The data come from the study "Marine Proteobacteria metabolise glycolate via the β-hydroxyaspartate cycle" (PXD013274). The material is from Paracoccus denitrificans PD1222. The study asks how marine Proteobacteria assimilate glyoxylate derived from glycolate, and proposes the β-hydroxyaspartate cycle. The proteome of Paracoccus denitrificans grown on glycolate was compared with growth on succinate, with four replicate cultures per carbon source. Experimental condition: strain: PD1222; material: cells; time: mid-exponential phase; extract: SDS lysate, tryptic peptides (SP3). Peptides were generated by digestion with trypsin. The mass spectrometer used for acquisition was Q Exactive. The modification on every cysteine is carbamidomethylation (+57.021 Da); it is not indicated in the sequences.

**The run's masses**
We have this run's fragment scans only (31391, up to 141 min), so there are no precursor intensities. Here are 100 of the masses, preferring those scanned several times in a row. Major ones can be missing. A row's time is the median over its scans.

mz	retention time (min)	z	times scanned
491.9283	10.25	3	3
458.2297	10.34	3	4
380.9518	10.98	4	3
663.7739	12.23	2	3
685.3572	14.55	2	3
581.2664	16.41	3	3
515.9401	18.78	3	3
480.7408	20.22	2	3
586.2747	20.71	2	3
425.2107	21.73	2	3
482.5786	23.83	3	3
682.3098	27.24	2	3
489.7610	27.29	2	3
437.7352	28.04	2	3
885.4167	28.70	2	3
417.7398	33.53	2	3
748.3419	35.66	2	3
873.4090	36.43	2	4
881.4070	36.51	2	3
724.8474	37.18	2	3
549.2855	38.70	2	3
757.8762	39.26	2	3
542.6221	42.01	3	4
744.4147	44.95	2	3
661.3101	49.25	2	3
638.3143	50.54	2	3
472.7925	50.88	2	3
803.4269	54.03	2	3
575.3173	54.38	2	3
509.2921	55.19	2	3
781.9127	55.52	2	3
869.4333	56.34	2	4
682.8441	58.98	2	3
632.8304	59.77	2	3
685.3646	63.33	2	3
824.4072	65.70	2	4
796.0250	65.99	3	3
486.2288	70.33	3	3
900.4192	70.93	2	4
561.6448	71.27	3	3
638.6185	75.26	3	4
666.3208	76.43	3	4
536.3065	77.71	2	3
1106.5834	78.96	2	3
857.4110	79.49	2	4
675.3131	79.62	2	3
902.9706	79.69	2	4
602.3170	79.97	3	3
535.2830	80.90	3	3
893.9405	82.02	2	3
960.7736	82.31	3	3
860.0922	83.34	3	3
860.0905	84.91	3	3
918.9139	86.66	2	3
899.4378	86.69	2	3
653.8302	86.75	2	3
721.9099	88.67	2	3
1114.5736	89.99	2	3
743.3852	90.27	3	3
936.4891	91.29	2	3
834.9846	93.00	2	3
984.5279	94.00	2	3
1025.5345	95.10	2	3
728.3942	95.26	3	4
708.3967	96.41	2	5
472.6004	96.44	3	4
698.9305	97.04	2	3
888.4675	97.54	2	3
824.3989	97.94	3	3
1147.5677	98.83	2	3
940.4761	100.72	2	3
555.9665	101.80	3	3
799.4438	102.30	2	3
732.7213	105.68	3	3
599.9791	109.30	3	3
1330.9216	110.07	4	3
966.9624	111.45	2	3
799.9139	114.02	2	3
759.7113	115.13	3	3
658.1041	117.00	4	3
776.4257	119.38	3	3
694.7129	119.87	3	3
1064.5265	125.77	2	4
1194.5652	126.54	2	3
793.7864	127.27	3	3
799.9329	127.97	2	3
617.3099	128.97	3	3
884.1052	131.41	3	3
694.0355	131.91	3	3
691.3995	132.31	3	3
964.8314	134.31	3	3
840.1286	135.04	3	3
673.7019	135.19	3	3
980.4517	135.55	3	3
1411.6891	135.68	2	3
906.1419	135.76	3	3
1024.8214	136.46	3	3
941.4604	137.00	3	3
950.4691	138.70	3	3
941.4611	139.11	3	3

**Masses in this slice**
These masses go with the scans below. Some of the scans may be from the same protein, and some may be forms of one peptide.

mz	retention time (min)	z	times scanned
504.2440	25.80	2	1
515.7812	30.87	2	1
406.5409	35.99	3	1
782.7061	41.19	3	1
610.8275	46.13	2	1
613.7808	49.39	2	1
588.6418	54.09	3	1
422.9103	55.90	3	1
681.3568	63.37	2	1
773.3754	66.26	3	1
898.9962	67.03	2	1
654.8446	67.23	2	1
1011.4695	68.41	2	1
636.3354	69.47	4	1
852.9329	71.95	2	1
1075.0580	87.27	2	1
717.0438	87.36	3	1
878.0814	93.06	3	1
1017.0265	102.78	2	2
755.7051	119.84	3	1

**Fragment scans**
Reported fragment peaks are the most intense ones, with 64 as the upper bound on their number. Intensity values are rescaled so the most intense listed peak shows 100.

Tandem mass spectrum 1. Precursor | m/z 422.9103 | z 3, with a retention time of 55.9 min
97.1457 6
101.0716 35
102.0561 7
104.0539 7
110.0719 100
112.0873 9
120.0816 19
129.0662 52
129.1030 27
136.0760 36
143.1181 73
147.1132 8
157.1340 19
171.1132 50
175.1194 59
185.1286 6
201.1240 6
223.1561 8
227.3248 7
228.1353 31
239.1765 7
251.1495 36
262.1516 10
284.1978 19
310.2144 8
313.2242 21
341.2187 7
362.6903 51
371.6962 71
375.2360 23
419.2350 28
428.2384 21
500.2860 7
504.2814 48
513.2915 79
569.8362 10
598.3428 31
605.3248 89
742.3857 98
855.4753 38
Match: AGLGLLHTEISR, secure, 99%
From: TonB-dependent siderophore receptor (Pden_3007, A1B6E6)
Annotation: 101.0716: a2+, 102.0561: imm. E, 110.0719: imm. H, 112.0873: imm. R-NH3, 129.0662: b2+, 143.1181: int. GL-CO, 171.1132: int. GL, 175.1194: y1+, 201.1240: int. IS, 223.1561: int. LH-CO, 228.1353: int. GLG, 251.1495: int. LH, 262.1516: y2+, 284.1978: int. LGL, 341.2187: int. GLGL, 362.6903: y6-H2O++, 371.6962: y6++, 375.2360: y3+, 419.2350: y7-H2O++, 428.2384: y7++, 504.2814: y4+, 513.2915: y9++, 569.8362: y10++, 598.3428: y11++, 605.3248: y5+, 742.3857: y6+, 855.4753: y7+

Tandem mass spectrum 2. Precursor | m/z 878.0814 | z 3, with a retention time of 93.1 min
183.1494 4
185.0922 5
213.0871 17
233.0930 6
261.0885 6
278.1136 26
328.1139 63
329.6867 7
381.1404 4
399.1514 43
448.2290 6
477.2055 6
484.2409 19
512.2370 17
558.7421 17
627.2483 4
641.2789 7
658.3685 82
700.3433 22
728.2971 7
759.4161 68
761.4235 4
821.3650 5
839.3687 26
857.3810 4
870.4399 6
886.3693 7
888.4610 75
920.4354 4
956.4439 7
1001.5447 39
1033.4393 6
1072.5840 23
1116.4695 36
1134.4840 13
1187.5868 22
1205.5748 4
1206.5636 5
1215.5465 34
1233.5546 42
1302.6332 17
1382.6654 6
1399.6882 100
Match: YNPDHTGTFTVPDDALETPIWSR, secure, 99%
From: Helicase domain protein (Pden_3841, A1B8R3)
Annotation: 185.0922: int. PD-CO, 213.0871: int. PD, 261.0885: b2-NH3+, 278.1136: b2+, 328.1139: int. PDD, 329.6867: y5++, 399.1514: int. PDDA, 448.2290: y3+, 512.2370: int. PDDAL, 558.7421: b10-H2O++, 627.2483: b5+, 641.2789: int. PDDALE, 658.3685: y5+, 700.3433: y12++, 728.2971: b6+, 759.4161: y6+, 870.4399: y7-H2O+, 886.3693: b8+, 888.4610: y7+, 1001.5447: y8+, 1033.4393: b9+, 1072.5840: y9+, 1116.4695: b10-H2O+, 1134.4840: b10+, 1215.5465: b11-H2O+, 1233.5546: b11+, 1302.6332: y11+, 1382.6654: y12-NH3+, 1399.6882: y12+

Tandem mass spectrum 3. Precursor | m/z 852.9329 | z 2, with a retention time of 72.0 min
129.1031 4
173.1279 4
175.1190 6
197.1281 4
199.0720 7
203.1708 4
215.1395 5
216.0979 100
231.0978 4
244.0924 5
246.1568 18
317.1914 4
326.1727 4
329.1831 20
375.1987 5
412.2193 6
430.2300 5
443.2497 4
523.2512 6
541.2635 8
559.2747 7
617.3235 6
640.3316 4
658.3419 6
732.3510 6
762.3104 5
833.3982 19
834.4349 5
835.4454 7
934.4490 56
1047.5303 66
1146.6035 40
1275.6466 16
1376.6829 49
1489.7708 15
Match: SQITEVLTTDEIEAR, secure, 99%
From: Helicase domain protein (Pden_3841, A1B8R3)
Annotation: 175.1190: y1+, 197.1281: int. IT-H2O, 199.0720: b2-NH3+, 215.1395: int. IT, 216.0979: b2+, 231.0978: int. TE, 246.1568: y2+, 329.1831: b3+, 375.1987: y3+, 412.2193: b4-H2O+, 430.2300: b4+, 443.2497: int. ITEV, 541.2635: b5-H2O+, 559.2747: b5+, 617.3235: y5+, 640.3316: b6-H2O+, 658.3419: b6+, 732.3510: y6+, 833.3982: y7+, 934.4490: y8+, 1047.5303: y9+, 1146.6035: y10+, 1275.6466: y11+, 1376.6829: y12+, 1489.7708: y13+

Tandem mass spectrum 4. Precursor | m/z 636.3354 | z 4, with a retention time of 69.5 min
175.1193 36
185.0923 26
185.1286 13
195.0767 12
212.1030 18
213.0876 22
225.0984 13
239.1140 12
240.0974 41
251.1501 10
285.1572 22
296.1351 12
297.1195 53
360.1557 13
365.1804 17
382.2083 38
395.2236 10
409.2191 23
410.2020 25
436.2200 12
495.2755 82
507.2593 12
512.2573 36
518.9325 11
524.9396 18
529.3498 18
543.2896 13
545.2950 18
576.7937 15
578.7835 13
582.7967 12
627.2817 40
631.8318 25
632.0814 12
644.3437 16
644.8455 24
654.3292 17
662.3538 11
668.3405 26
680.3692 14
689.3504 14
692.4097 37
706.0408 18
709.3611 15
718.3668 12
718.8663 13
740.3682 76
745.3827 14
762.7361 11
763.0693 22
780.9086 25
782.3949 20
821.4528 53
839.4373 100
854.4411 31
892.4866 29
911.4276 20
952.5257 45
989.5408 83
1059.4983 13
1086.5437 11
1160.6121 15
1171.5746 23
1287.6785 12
Match: QQGLLASHFATTPTHLVLDEAHR, secure, 99%
From: Helicase domain protein (Pden_3841, A1B8R3)
Annotation: 175.1193: y1+, 185.1286: int. LA, 225.0984: int. SH, 239.1140: b2-H2O+, 240.0974: b2-NH3+, 251.1501: int. HL, 296.1351: b3-H2O+, 297.1195: b3-NH3+, 409.2191: b4-H2O+, 410.2020: b4-NH3+, 512.2573: y4+, 545.2950: y9++, 627.2817: y5+, 631.8318: parent-H2O++++, 632.0814: parent-NH3++++, 644.3437: y11++, 644.8455: y11++ M+1, 668.3405: y18+++, 680.3692: b7-H2O+, 706.0408: y19+++, 718.3668: b14-H2O++, 718.8663: b14-NH3++, 740.3682: y6+, 745.3827: y13++, 762.7361: y21+++, 763.0693: y21+++ M+1, 780.9086: y14++, 839.4373: y7+, 854.4411: y15++, 952.5257: y8+, 1287.6785: y11+

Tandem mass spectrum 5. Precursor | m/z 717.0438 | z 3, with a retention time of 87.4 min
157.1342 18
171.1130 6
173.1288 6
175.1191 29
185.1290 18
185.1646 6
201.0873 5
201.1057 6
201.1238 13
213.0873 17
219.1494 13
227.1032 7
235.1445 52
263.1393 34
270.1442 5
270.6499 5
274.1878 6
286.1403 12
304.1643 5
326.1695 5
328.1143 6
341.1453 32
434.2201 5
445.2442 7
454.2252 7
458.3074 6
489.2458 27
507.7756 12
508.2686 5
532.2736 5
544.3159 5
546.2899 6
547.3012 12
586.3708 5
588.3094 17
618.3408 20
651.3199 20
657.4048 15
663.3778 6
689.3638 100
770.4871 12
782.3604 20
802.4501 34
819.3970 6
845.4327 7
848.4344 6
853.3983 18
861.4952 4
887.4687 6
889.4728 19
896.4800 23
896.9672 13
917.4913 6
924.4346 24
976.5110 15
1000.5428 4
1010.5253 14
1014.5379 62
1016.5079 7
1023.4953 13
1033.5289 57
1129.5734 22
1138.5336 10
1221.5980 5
Match: YVVTSLPENIGSSITVNAER, secure, 99%
From: TonB-dependent siderophore receptor (Pden_3007, A1B6E6)
Annotation: 171.1130: int. IG, 173.1288: int. VT-CO, 175.1191: y1+, 201.0873: int. AE, 201.1238: int. VT, 227.1032: int. PE, 235.1445: a2+, 263.1393: b2+, 304.1643: y2+, 341.1453: int. PEN, 445.2442: y8++, 489.2458: y4+, 508.2686: y10-H2O++, 532.2736: b5-H2O+, 588.3094: y5+, 663.3778: b6+, 689.3638: y6+, 802.4501: y7+, 889.4728: b8+, 976.5110: y9+, 1016.5079: y10-NH3+, 1033.5289: y10+

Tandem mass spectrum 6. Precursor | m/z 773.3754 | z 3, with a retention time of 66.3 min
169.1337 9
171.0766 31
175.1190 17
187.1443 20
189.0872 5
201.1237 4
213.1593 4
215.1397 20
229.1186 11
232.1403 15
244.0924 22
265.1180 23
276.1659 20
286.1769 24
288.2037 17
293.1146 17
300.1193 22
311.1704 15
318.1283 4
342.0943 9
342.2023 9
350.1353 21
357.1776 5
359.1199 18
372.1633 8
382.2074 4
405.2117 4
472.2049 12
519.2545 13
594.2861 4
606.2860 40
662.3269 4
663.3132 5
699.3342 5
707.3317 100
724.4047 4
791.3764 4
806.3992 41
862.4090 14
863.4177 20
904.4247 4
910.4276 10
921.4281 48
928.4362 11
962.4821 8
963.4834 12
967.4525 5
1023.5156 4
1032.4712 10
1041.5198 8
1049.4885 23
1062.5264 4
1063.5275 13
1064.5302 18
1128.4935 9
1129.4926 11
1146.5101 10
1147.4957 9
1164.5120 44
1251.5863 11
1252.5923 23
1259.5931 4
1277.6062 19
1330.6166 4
Match: STEPVNAGTAILDQDVTSNETR, secure, 99%
From: TonB-dependent siderophore receptor (Pden_3007, A1B6E6)
Annotation: 171.0766: b2-H2O+, 175.1190: y1+, 189.0872: b2+, 201.1237: int. VT, 229.1186: int. LD, 244.0924: int. DQ, 276.1659: y2+, 286.1769: int. TAI, 300.1193: b3-H2O+, 311.1704: int. PVN, 318.1283: b3+, 342.2023: int. ILD, 357.1776: int. LDQ, 359.1199: int. DQD, 382.2074: int. PVNA, 405.2117: y3+, 472.2049: int. LDQD, 519.2545: y4+, 606.2860: y5+, 699.3342: b7+, 707.3317: y6+, 806.3992: y7+, 910.4276: b10-H2O+, 921.4281: y8+, 928.4362: b10+, 1023.5156: b11-H2O+, 1032.4712: y9-NH3+, 1041.5198: b11+, 1049.4885: y9+, 1146.5101: y10-H2O+, 1147.4957: y10-NH3+, 1164.5120: y10+, 1252.5923: b13-NH3+, 1259.5931: y11-H2O+, 1277.6062: y11+
Apparently also in the isolation window: YEGMTVAEMQDLR/2 at m/z 771.85, with 288.2037: y2+, 293.1146: b2+, 350.1353: b3+, 662.3269: y5+, 791.3764: y6+, 862.4090: y7+, 1062.5264: y9+

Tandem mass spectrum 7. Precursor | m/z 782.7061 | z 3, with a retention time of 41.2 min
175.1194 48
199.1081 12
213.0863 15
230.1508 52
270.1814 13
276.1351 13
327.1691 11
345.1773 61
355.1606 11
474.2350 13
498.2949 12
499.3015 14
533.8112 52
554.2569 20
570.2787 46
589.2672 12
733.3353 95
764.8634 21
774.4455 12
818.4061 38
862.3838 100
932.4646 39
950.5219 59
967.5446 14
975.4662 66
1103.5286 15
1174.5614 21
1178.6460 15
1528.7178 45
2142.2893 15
Match: TKDPTFQPEGAAQLEYGSHNR, secure, 99%
From: TonB-dependent siderophore receptor (Pden_3007, A1B6E6)
Annotation: 175.1194: y1+, 199.1081: int. PT, 213.0863: int. DP, 230.1508: b2+, 276.1351: int. FQ, 327.1691: b3-H2O+, 345.1773: b3+, 355.1606: int. QPE, 474.2350: int. PTFQ, 554.2569: int. PEGAAQ, 570.2787: y5+, 733.3353: y6+, 764.8634: y14++, 818.4061: b7+, 862.3838: y7+, 975.4662: y8+, 1103.5286: y9+, 1174.5614: y10+, 1528.7178: y14+
Apparently also in the isolation window: LGVVEVPTNRPVQR/2 at m/z 782.45, with 270.1814: b3+, 498.2949: b5+, 499.3015: y4+, 967.5446: y8+

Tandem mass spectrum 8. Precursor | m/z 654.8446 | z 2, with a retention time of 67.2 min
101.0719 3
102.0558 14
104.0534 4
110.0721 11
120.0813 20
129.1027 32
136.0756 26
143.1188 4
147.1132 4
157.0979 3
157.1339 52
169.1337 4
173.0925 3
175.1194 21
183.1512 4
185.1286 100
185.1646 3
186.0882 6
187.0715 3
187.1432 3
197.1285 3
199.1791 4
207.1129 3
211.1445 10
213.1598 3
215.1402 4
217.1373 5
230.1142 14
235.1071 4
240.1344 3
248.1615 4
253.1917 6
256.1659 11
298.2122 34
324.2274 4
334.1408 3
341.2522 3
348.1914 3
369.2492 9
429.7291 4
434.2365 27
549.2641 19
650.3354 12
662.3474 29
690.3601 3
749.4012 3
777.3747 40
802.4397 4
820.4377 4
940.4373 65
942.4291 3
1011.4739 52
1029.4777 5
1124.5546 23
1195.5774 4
Match: LALAYDLDASTR, secure, 99%
From: TonB-dependent siderophore receptor (Pden_3007, A1B6E6)
Annotation: 136.0756: imm. Y, 157.1339: a2+, 175.1194: y1+, 185.1286: b2+, 187.0715: int. DA, 207.1129: int. AY-CO, 235.1071: int. AY, 256.1659: int. ALA, 298.2122: b3+, 341.2522: a4+, 348.1914: int. LAY, 369.2492: b4+, 434.2365: y4+, 549.2641: y5+, 662.3474: y6+, 777.3747: y7+, 940.4373: y8+, 1011.4739: y9+, 1124.5546: y10+

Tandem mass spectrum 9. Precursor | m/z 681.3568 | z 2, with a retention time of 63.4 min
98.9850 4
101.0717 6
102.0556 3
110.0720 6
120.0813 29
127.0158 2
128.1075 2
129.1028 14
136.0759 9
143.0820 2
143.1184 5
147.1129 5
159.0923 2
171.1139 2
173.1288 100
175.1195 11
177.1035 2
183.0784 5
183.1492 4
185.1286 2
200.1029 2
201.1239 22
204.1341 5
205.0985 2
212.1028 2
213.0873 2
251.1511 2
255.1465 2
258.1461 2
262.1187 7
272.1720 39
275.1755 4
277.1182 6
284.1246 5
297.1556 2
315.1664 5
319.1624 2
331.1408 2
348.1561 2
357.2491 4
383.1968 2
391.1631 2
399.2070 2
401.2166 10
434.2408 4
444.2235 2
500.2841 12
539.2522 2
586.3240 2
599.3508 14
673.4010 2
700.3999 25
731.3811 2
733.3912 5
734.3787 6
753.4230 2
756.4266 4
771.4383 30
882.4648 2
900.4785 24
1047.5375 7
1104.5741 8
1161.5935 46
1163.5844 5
Match: SIGGFEATVVEPR, secure, 99%
From: TonB-dependent siderophore receptor (Pden_3007, A1B6E6)
Annotation: 102.0556: imm. E, 120.0813: imm. F, 143.1184: int. IG-CO, 171.1139: int. IG, 173.1288: a2+, 175.1195: y1+, 177.1035: int. GF-CO, 201.1239: b2+, 205.0985: int. GF, 255.1465: y2-NH3+, 258.1461: b3+, 262.1187: int. GGF, 272.1720: y2+, 277.1182: int. FE, 297.1556: b4-H2O+, 315.1664: b4+, 348.1561: int. FEA, 391.1631: int. GGFE, 401.2166: y3+, 444.2235: b5-H2O+, 500.2841: y4+, 599.3508: y5+, 700.3999: y6+, 753.4230: y7-H2O+, 771.4383: y7+, 882.4648: y8-H2O+, 900.4785: y8+, 1047.5375: y9+, 1104.5741: y10+, 1161.5935: y11+

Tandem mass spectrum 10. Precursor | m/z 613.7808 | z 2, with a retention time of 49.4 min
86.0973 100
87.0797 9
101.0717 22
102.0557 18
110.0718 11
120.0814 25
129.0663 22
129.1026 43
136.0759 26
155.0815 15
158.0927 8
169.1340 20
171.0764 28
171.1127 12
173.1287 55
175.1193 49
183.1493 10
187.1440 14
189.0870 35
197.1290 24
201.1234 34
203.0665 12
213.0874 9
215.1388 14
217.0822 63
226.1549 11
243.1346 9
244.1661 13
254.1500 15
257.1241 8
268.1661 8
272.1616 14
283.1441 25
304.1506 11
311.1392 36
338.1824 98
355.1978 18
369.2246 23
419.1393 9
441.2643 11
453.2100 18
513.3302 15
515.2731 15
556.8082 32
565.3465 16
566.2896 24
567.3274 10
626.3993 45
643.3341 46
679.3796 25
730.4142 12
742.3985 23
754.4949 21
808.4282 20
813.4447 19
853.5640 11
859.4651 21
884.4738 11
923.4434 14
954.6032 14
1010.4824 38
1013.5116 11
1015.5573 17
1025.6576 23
Match: TDSDELLDYR, secure, 99%
From: TonB-dependent siderophore receptor (Pden_3007, A1B6E6)
Annotation: 86.0973: imm. L/I, 102.0557: imm. E, 136.0759: imm. Y, 158.0927: y1-NH3+, 175.1193: y1+, 189.0870: a2+, 217.0822: b2+, 338.1824: y2+, 419.1393: b4+, 453.2100: y3+, 566.2896: y4+, 679.3796: y5+, 808.4282: y6+, 923.4434: y7+, 1010.4824: y8+
Apparently also in the isolation window: LTEAAVGAPGWR/2 at m/z 614.33, with 215.1388: b2+, 515.2731: y4+, 643.3341: y6+, 742.3985: y7+, 884.4738: y9+, 1013.5116: y10+

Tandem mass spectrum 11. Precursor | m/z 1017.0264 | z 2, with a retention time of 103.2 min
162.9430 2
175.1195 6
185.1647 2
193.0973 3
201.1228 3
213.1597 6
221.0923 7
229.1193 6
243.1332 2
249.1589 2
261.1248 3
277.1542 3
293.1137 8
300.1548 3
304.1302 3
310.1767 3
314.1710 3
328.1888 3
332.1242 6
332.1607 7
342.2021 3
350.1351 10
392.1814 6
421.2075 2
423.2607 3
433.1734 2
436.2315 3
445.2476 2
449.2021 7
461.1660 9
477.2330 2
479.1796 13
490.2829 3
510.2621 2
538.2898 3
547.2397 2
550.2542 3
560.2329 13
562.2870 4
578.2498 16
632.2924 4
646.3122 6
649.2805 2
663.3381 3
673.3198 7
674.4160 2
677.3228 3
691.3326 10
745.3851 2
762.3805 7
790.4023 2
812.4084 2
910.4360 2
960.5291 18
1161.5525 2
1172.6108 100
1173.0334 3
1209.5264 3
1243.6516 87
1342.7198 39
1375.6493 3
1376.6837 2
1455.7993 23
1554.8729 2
Match: EGYEVLVAPDGTQALAMIR, secure, 99%
From: Response regulator receiver protein (Pden_5113, A1BCC9)
Annotation: 175.1195: y1+, 185.1647: int. VL-CO, 193.0973: int. GY-CO, 201.1228: int. EV-CO, 213.1597: int. VL, 221.0923: int. GY, 229.1193: int. EV, 293.1137: int. YE, 332.1242: b3-H2O+, 342.2021: int. EVL, 350.1351: b3+, 392.1814: int. YEV, 449.2021: int. GYEV, 461.1660: b4-H2O+, 479.1796: b4+, 490.2829: y4+, 538.2898: y10++, 550.2542: a5+, 560.2329: b5-H2O+, 578.2498: b5+, 663.3381: a6+, 673.3198: b6-H2O+, 691.3326: b6+, 790.4023: b7+, 960.5291: y9+, 1172.6108: y11+, 1243.6516: y12+, 1342.7198: y13+, 1455.7993: y14+, 1554.8729: y15+

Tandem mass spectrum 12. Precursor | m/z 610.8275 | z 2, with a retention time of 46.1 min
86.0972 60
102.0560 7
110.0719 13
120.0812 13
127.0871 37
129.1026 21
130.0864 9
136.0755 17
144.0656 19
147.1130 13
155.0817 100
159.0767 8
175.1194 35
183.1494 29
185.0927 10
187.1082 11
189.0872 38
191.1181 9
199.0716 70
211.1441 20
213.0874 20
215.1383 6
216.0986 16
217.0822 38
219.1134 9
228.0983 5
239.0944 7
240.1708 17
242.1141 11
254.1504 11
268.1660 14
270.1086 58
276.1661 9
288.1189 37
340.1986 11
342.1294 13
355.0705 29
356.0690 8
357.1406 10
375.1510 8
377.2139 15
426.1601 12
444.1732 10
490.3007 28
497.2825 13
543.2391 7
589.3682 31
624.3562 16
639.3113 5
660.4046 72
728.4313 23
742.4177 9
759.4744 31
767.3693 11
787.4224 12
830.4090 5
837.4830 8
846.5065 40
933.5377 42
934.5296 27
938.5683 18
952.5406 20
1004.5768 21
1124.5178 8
Match: DTASSVAVLTTR, secure, 99%
From: TonB-dependent siderophore receptor (Pden_3007, A1B6E6)
Annotation: 86.0972: imm. L/I, 159.0767: int. AS, 175.1194: y1+, 187.1082: int. SV, 189.0872: a2+, 199.0716: b2-H2O+, 215.1383: int. LT, 217.0822: b2+, 270.1086: b3-H2O+, 276.1661: y2+, 288.1189: b3+, 357.1406: b4-H2O+, 375.1510: b4+, 377.2139: y3+, 444.1732: b5-H2O+, 490.3007: y4+, 543.2391: b6-H2O+, 589.3682: y5+, 660.4046: y6+, 759.4744: y7+, 846.5065: y8+, 933.5377: y9+, 1004.5768: y10+

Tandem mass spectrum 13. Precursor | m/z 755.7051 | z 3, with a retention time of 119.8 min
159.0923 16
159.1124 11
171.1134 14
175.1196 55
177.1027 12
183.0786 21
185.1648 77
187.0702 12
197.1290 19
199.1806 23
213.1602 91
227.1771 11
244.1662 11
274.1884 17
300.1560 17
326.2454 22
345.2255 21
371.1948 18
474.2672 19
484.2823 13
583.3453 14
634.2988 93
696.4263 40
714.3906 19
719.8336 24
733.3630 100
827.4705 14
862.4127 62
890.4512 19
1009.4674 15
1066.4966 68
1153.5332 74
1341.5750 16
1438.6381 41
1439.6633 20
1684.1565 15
Match: LVLLDAAMPGMSGFEVCEAVR, secure, 99%
From: Response regulator receiver protein (Pden_5113, A1BCC9)
Annotation: 171.1134: int. AV, 175.1196: y1+, 185.1648: a2+, 187.0702: int. DA, 199.1806: int. LL-CO, 213.1602: b2+, 227.1771: int. LL, 274.1884: y2+, 300.1560: int. LDA, 326.2454: b3+, 345.2255: y3+, 371.1948: int. LDAA, 474.2672: y4+, 634.2988: y5+, 696.4263: b7+, 719.8336: y13++, 733.3630: y6+, 827.4705: b8+, 862.4127: y7+, 1009.4674: y8+, 1066.4966: y9+, 1153.5332: y10+, 1341.5750: y12+, 1438.6381: y13+

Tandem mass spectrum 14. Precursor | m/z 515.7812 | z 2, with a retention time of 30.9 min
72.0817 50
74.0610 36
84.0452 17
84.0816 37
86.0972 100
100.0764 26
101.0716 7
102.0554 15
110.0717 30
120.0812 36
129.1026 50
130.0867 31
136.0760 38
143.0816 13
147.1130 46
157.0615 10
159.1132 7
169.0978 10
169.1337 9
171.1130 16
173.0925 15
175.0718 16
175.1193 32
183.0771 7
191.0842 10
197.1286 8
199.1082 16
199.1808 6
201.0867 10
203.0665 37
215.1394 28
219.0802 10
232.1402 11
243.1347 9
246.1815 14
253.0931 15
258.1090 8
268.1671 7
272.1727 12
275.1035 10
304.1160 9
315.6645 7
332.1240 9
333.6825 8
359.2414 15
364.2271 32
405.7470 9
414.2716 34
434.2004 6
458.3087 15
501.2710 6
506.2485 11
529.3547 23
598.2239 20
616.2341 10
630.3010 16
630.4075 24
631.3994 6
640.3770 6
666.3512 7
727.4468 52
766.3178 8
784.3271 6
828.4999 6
Match: SDTPTAVAIR, secure, 99%
From: Helicase domain protein (Pden_3841, A1B8R3)
Annotation: 72.0817: imm. V, 74.0610: imm. T, 86.0972: imm. L/I, 175.0718: a2+, 175.1193: y1+, 203.0665: b2+, 304.1160: b3+, 359.2414: y3+, 364.2271: y7++, 405.7470: y8-H2O++, 458.3087: y4+, 727.4468: y7+, 828.4999: y8+

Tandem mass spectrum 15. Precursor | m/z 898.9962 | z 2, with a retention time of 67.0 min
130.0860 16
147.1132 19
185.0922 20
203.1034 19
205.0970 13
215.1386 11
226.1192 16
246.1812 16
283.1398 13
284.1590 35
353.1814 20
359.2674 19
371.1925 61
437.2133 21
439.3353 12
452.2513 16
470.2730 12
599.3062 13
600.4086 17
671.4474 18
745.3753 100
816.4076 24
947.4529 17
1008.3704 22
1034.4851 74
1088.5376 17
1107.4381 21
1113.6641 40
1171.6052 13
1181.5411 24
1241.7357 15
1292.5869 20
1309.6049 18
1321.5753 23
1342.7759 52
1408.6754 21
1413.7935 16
Match: GPQTATQGANSIAGAIIVK, secure, 99%
From: TonB-dependent siderophore receptor (Pden_3007, A1B6E6)
Annotation: 130.0860: y1-NH3+, 147.1132: y1+, 246.1812: y2+, 283.1398: b3+, 359.2674: y3+, 437.2133: b5-H2O+, 600.4086: y6+, 671.4474: y7+, 1113.6641: y12+, 1241.7357: y13+, 1342.7759: y14+, 1413.7935: y15+

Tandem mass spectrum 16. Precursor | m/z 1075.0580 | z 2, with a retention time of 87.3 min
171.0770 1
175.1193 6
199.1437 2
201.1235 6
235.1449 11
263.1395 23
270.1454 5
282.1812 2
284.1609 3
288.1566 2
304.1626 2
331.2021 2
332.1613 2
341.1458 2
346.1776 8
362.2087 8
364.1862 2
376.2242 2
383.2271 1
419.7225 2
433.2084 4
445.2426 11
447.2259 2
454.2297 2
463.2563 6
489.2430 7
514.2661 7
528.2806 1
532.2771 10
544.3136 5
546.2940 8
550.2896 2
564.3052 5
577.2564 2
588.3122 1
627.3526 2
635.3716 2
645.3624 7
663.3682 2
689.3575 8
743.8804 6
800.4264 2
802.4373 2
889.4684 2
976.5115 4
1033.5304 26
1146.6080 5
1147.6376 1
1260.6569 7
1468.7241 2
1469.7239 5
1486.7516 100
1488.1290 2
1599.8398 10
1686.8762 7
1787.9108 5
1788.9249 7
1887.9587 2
Same neutral mass as scan 5, at another charge and at about the same time. Recurring here: scan 5's y1+, y2+, y4+, y5+, y6+, y7+, y9+ and y10+.
Match: YVVTSLPENIGSSITVNAER, secure, 99%
From: TonB-dependent siderophore receptor (Pden_3007, A1B6E6)
Annotation: 175.1193: y1+, 199.1437: int. VV, 201.1235: int. VT, 235.1449: a2+, 263.1395: b2+, 270.1454: int. VTS-H2O, 288.1566: int. VTS, 304.1626: y2+, 341.1458: int. PEN, 362.2087: b3+, 445.2426: b4-H2O+, 454.2297: int. LPEN, 463.2563: b4+, 489.2430: y4+, 532.2771: b5-H2O+, 550.2896: b5+, 588.3122: y5+, 645.3624: b6-H2O+, 663.3682: b6+, 689.3575: y6+, 743.8804: y14++, 800.4264: y15++, 802.4373: y7+, 889.4684: b8+, 976.5115: y9+, 1033.5304: y10+, 1146.6080: y11+, 1260.6569: b12+, 1469.7239: y14-NH3+, 1486.7516: y14+, 1599.8398: y15+, 1686.8762: y16+, 1787.9108: y17+, 1788.9249: y17+ M+1

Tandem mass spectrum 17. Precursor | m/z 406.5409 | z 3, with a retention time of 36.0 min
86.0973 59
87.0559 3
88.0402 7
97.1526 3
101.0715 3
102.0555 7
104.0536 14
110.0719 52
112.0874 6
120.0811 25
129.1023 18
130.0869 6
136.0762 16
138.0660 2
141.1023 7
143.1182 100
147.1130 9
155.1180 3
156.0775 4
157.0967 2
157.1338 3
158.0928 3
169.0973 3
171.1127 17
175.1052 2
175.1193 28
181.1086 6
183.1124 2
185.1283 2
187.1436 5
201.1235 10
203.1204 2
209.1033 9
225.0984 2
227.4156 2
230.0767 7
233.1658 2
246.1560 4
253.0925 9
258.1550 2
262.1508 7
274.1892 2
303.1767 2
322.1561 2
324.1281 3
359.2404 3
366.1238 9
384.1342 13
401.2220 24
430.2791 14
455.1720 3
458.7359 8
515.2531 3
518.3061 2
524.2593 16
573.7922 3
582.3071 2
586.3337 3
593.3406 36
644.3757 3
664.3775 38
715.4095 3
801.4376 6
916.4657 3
Match: AVMDHAYALAR, secure, 99%
From: Helicase domain protein (Pden_3841, A1B8R3)
Annotation: 86.0973: imm. L/I, 88.0402: imm. D, 104.0536: imm. M, 110.0719: imm. H, 112.0874: imm. R-NH3, 136.0762: imm. Y, 143.1182: a2+, 157.1338: int. AL-CO, 158.0928: y1-NH3+, 171.1127: b2+, 175.1193: y1+, 181.1086: int. HA-CO, 185.1283: int. AL, 209.1033: int. HA, 225.0984: int. DH-CO, 246.1560: y2+, 253.0925: int. DH, 324.1281: int. DHA, 359.2404: y3+, 384.1342: int. MDH, 401.2220: y7++, 430.2791: y4+, 455.1720: int. MDHA, 458.7359: y8++, 515.2531: y9-H2O++, 524.2593: y9++, 573.7922: y10++, 593.3406: y5+, 664.3775: y6+, 801.4376: y7+, 916.4657: y8+

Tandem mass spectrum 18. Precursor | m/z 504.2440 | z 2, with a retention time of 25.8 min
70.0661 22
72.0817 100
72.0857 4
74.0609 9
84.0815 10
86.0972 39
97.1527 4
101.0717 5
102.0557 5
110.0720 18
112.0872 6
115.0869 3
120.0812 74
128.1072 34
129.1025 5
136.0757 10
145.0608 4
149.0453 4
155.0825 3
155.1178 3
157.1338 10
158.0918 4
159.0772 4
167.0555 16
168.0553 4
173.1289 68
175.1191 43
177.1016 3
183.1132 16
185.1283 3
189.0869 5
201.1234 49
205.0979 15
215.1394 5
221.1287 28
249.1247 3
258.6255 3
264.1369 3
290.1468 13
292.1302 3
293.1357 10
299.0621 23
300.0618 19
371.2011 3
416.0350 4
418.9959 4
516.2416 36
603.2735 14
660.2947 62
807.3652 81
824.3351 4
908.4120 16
Match: VTFGSPEDR, secure, 99%
From: TonB-dependent siderophore receptor (Pden_3007, A1B6E6)
Annotation: 70.0661: imm. P, 72.0817: imm. V, 74.0609: imm. T, 102.0557: imm. E, 112.0872: imm. R-NH3, 120.0812: imm. F, 145.0608: int. GS, 158.0918: y1-NH3+, 173.1289: a2+, 175.1191: y1+, 177.1016: int. FG-CO, 183.1132: b2-H2O+, 201.1234: b2+, 205.0979: int. FG, 221.1287: int. TF-CO, 249.1247: int. TF, 258.6255: y4++, 290.1468: y2+, 292.1302: int. FGS, 293.1357: y5-H2O++, 516.2416: y4+, 603.2735: y5+, 660.2947: y6+, 807.3652: y7+, 908.4120: y8+

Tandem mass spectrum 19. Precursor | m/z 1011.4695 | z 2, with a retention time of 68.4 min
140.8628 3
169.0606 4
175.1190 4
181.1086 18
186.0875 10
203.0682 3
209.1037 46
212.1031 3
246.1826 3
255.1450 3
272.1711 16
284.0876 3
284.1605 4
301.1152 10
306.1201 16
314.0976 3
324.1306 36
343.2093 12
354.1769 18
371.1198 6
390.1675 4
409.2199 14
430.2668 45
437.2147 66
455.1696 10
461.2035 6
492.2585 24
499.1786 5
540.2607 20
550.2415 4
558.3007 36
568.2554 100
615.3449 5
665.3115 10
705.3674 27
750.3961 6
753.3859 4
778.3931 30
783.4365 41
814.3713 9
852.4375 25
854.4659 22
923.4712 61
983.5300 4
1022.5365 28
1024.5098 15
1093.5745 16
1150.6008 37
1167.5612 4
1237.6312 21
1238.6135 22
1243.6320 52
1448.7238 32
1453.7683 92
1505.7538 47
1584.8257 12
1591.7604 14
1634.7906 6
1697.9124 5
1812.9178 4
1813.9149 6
Match: GQDSEGPNSGAVAFFGGTAPR, secure, 99%
From: TonB-dependent siderophore receptor (Pden_3007, A1B6E6)
Annotation: 169.0606: b2-NH3+, 175.1190: y1+, 186.0875: b2+, 255.1450: y2-NH3+, 272.1711: y2+, 284.0876: b3-NH3+, 301.1152: b3+, 343.2093: y3+, 371.1198: b4-NH3+, 499.1786: b5-H2O+, 558.3007: y6+, 705.3674: y7+, 753.3859: y16++, 852.4375: y8+, 923.4712: y9+, 1022.5365: y10+, 1093.5745: y11+, 1150.6008: y12+, 1237.6312: y13+, 1448.7238: y15+, 1505.7538: y16+, 1634.7906: y17+

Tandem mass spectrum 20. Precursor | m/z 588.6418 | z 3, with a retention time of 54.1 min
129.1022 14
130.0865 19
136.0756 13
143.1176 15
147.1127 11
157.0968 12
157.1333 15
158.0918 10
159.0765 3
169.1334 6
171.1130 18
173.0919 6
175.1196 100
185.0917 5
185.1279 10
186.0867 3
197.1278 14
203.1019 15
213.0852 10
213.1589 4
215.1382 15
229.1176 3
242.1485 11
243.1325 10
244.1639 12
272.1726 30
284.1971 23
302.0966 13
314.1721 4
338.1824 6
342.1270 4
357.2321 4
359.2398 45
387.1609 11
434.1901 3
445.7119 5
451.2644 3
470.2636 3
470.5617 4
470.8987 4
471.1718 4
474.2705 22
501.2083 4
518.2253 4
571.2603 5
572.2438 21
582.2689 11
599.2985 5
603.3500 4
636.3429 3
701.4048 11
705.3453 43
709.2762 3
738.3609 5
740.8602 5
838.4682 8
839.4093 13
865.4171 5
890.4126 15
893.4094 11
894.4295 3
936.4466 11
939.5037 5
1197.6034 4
Match: LGLAPDEETHIHIYR, secure, 99%
From: Helicase domain protein (Pden_3841, A1B8R3)
Annotation: 136.0756: imm. Y, 143.1176: a2+, 158.0918: y1-NH3+, 171.1130: b2+, 175.1196: y1+, 242.1485: int. GLA, 284.1971: b3+, 338.1824: y2+, 342.1270: int. PDE, 451.2644: y3+, 470.2636: y7++, 471.1718: int. PDEE, 599.2985: y9++, 701.4048: y5+, 705.3453: y11++, 709.2762: int. PDEETH, 740.8602: y12++, 838.4682: y6+, 939.5037: y7+, 1197.6034: y9+

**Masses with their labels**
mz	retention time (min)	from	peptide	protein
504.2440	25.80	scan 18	VTFGSPEDR	TonB-dependent siderophore receptor (A1B6E6)
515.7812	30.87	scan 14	SDTPTAVAIR	Helicase domain protein (A1B8R3)
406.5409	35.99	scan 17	AVMDHAYALAR	Helicase domain protein (A1B8R3)
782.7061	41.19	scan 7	TKDPTFQPEGAAQLEYGSHNR	TonB-dependent siderophore receptor (A1B6E6)
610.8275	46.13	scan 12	DTASSVAVLTTR	TonB-dependent siderophore receptor (A1B6E6)
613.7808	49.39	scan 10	TDSDELLDYR	TonB-dependent siderophore receptor (A1B6E6)
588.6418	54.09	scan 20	LGLAPDEETHIHIYR	Helicase domain protein (A1B8R3)
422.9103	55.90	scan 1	AGLGLLHTEISR	TonB-dependent siderophore receptor (A1B6E6)
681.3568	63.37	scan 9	SIGGFEATVVEPR	TonB-dependent siderophore receptor (A1B6E6)
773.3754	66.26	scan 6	STEPVNAGTAILDQDVTSNETR	TonB-dependent siderophore receptor (A1B6E6)
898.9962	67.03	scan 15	GPQTATQGANSIAGAIIVK	TonB-dependent siderophore receptor (A1B6E6)
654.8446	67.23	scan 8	LALAYDLDASTR	TonB-dependent siderophore receptor (A1B6E6)
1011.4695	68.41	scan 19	GQDSEGPNSGAVAFFGGTAPR	TonB-dependent siderophore receptor (A1B6E6)
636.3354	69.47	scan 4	QQGLLASHFATTPTHLVLDEAHR	Helicase domain protein (A1B8R3)
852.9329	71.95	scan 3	SQITEVLTTDEIEAR	Helicase domain protein (A1B8R3)
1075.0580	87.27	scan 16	YVVTSLPENIGSSITVNAER	TonB-dependent siderophore receptor (A1B6E6)
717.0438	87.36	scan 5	YVVTSLPENIGSSITVNAER	TonB-dependent siderophore receptor (A1B6E6)
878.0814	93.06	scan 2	YNPDHTGTFTVPDDALETPIWSR	Helicase domain protein (A1B8R3)
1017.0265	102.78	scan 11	EGYEVLVAPDGTQALAMIR	Response regulator receiver protein (A1BCC9)
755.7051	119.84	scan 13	LVLLDAAMPGMSGFEVCEAVR	Response regulator receiver protein (A1BCC9)

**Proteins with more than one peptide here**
- Scans 1, 5, 6, 7, 8, 9, 10, 12, 15, 16, 18 and 19: 11 peptides of TonB-dependent siderophore receptor (Pden_3007, A1B6E6). These scans cover residues 53-64, 101-121, 154-193, 329-359, 371-380, 445-456, 520-539, 561-572 and 670-682 of its 692 residues.
- Scans 2, 3, 4, 14, 17 and 20: 6 peptides of Helicase domain protein (Pden_3841, A1B8R3). These scans cover residues 2-34, 105-119, 238-260, 433-443 and 546-560 of its 636 residues.
- Scans 11 and 13: 2 peptides of Response regulator receiver protein (Pden_5113, A1BCC9). These scans cover residues 25-43 and 49-69 of its 121 residues.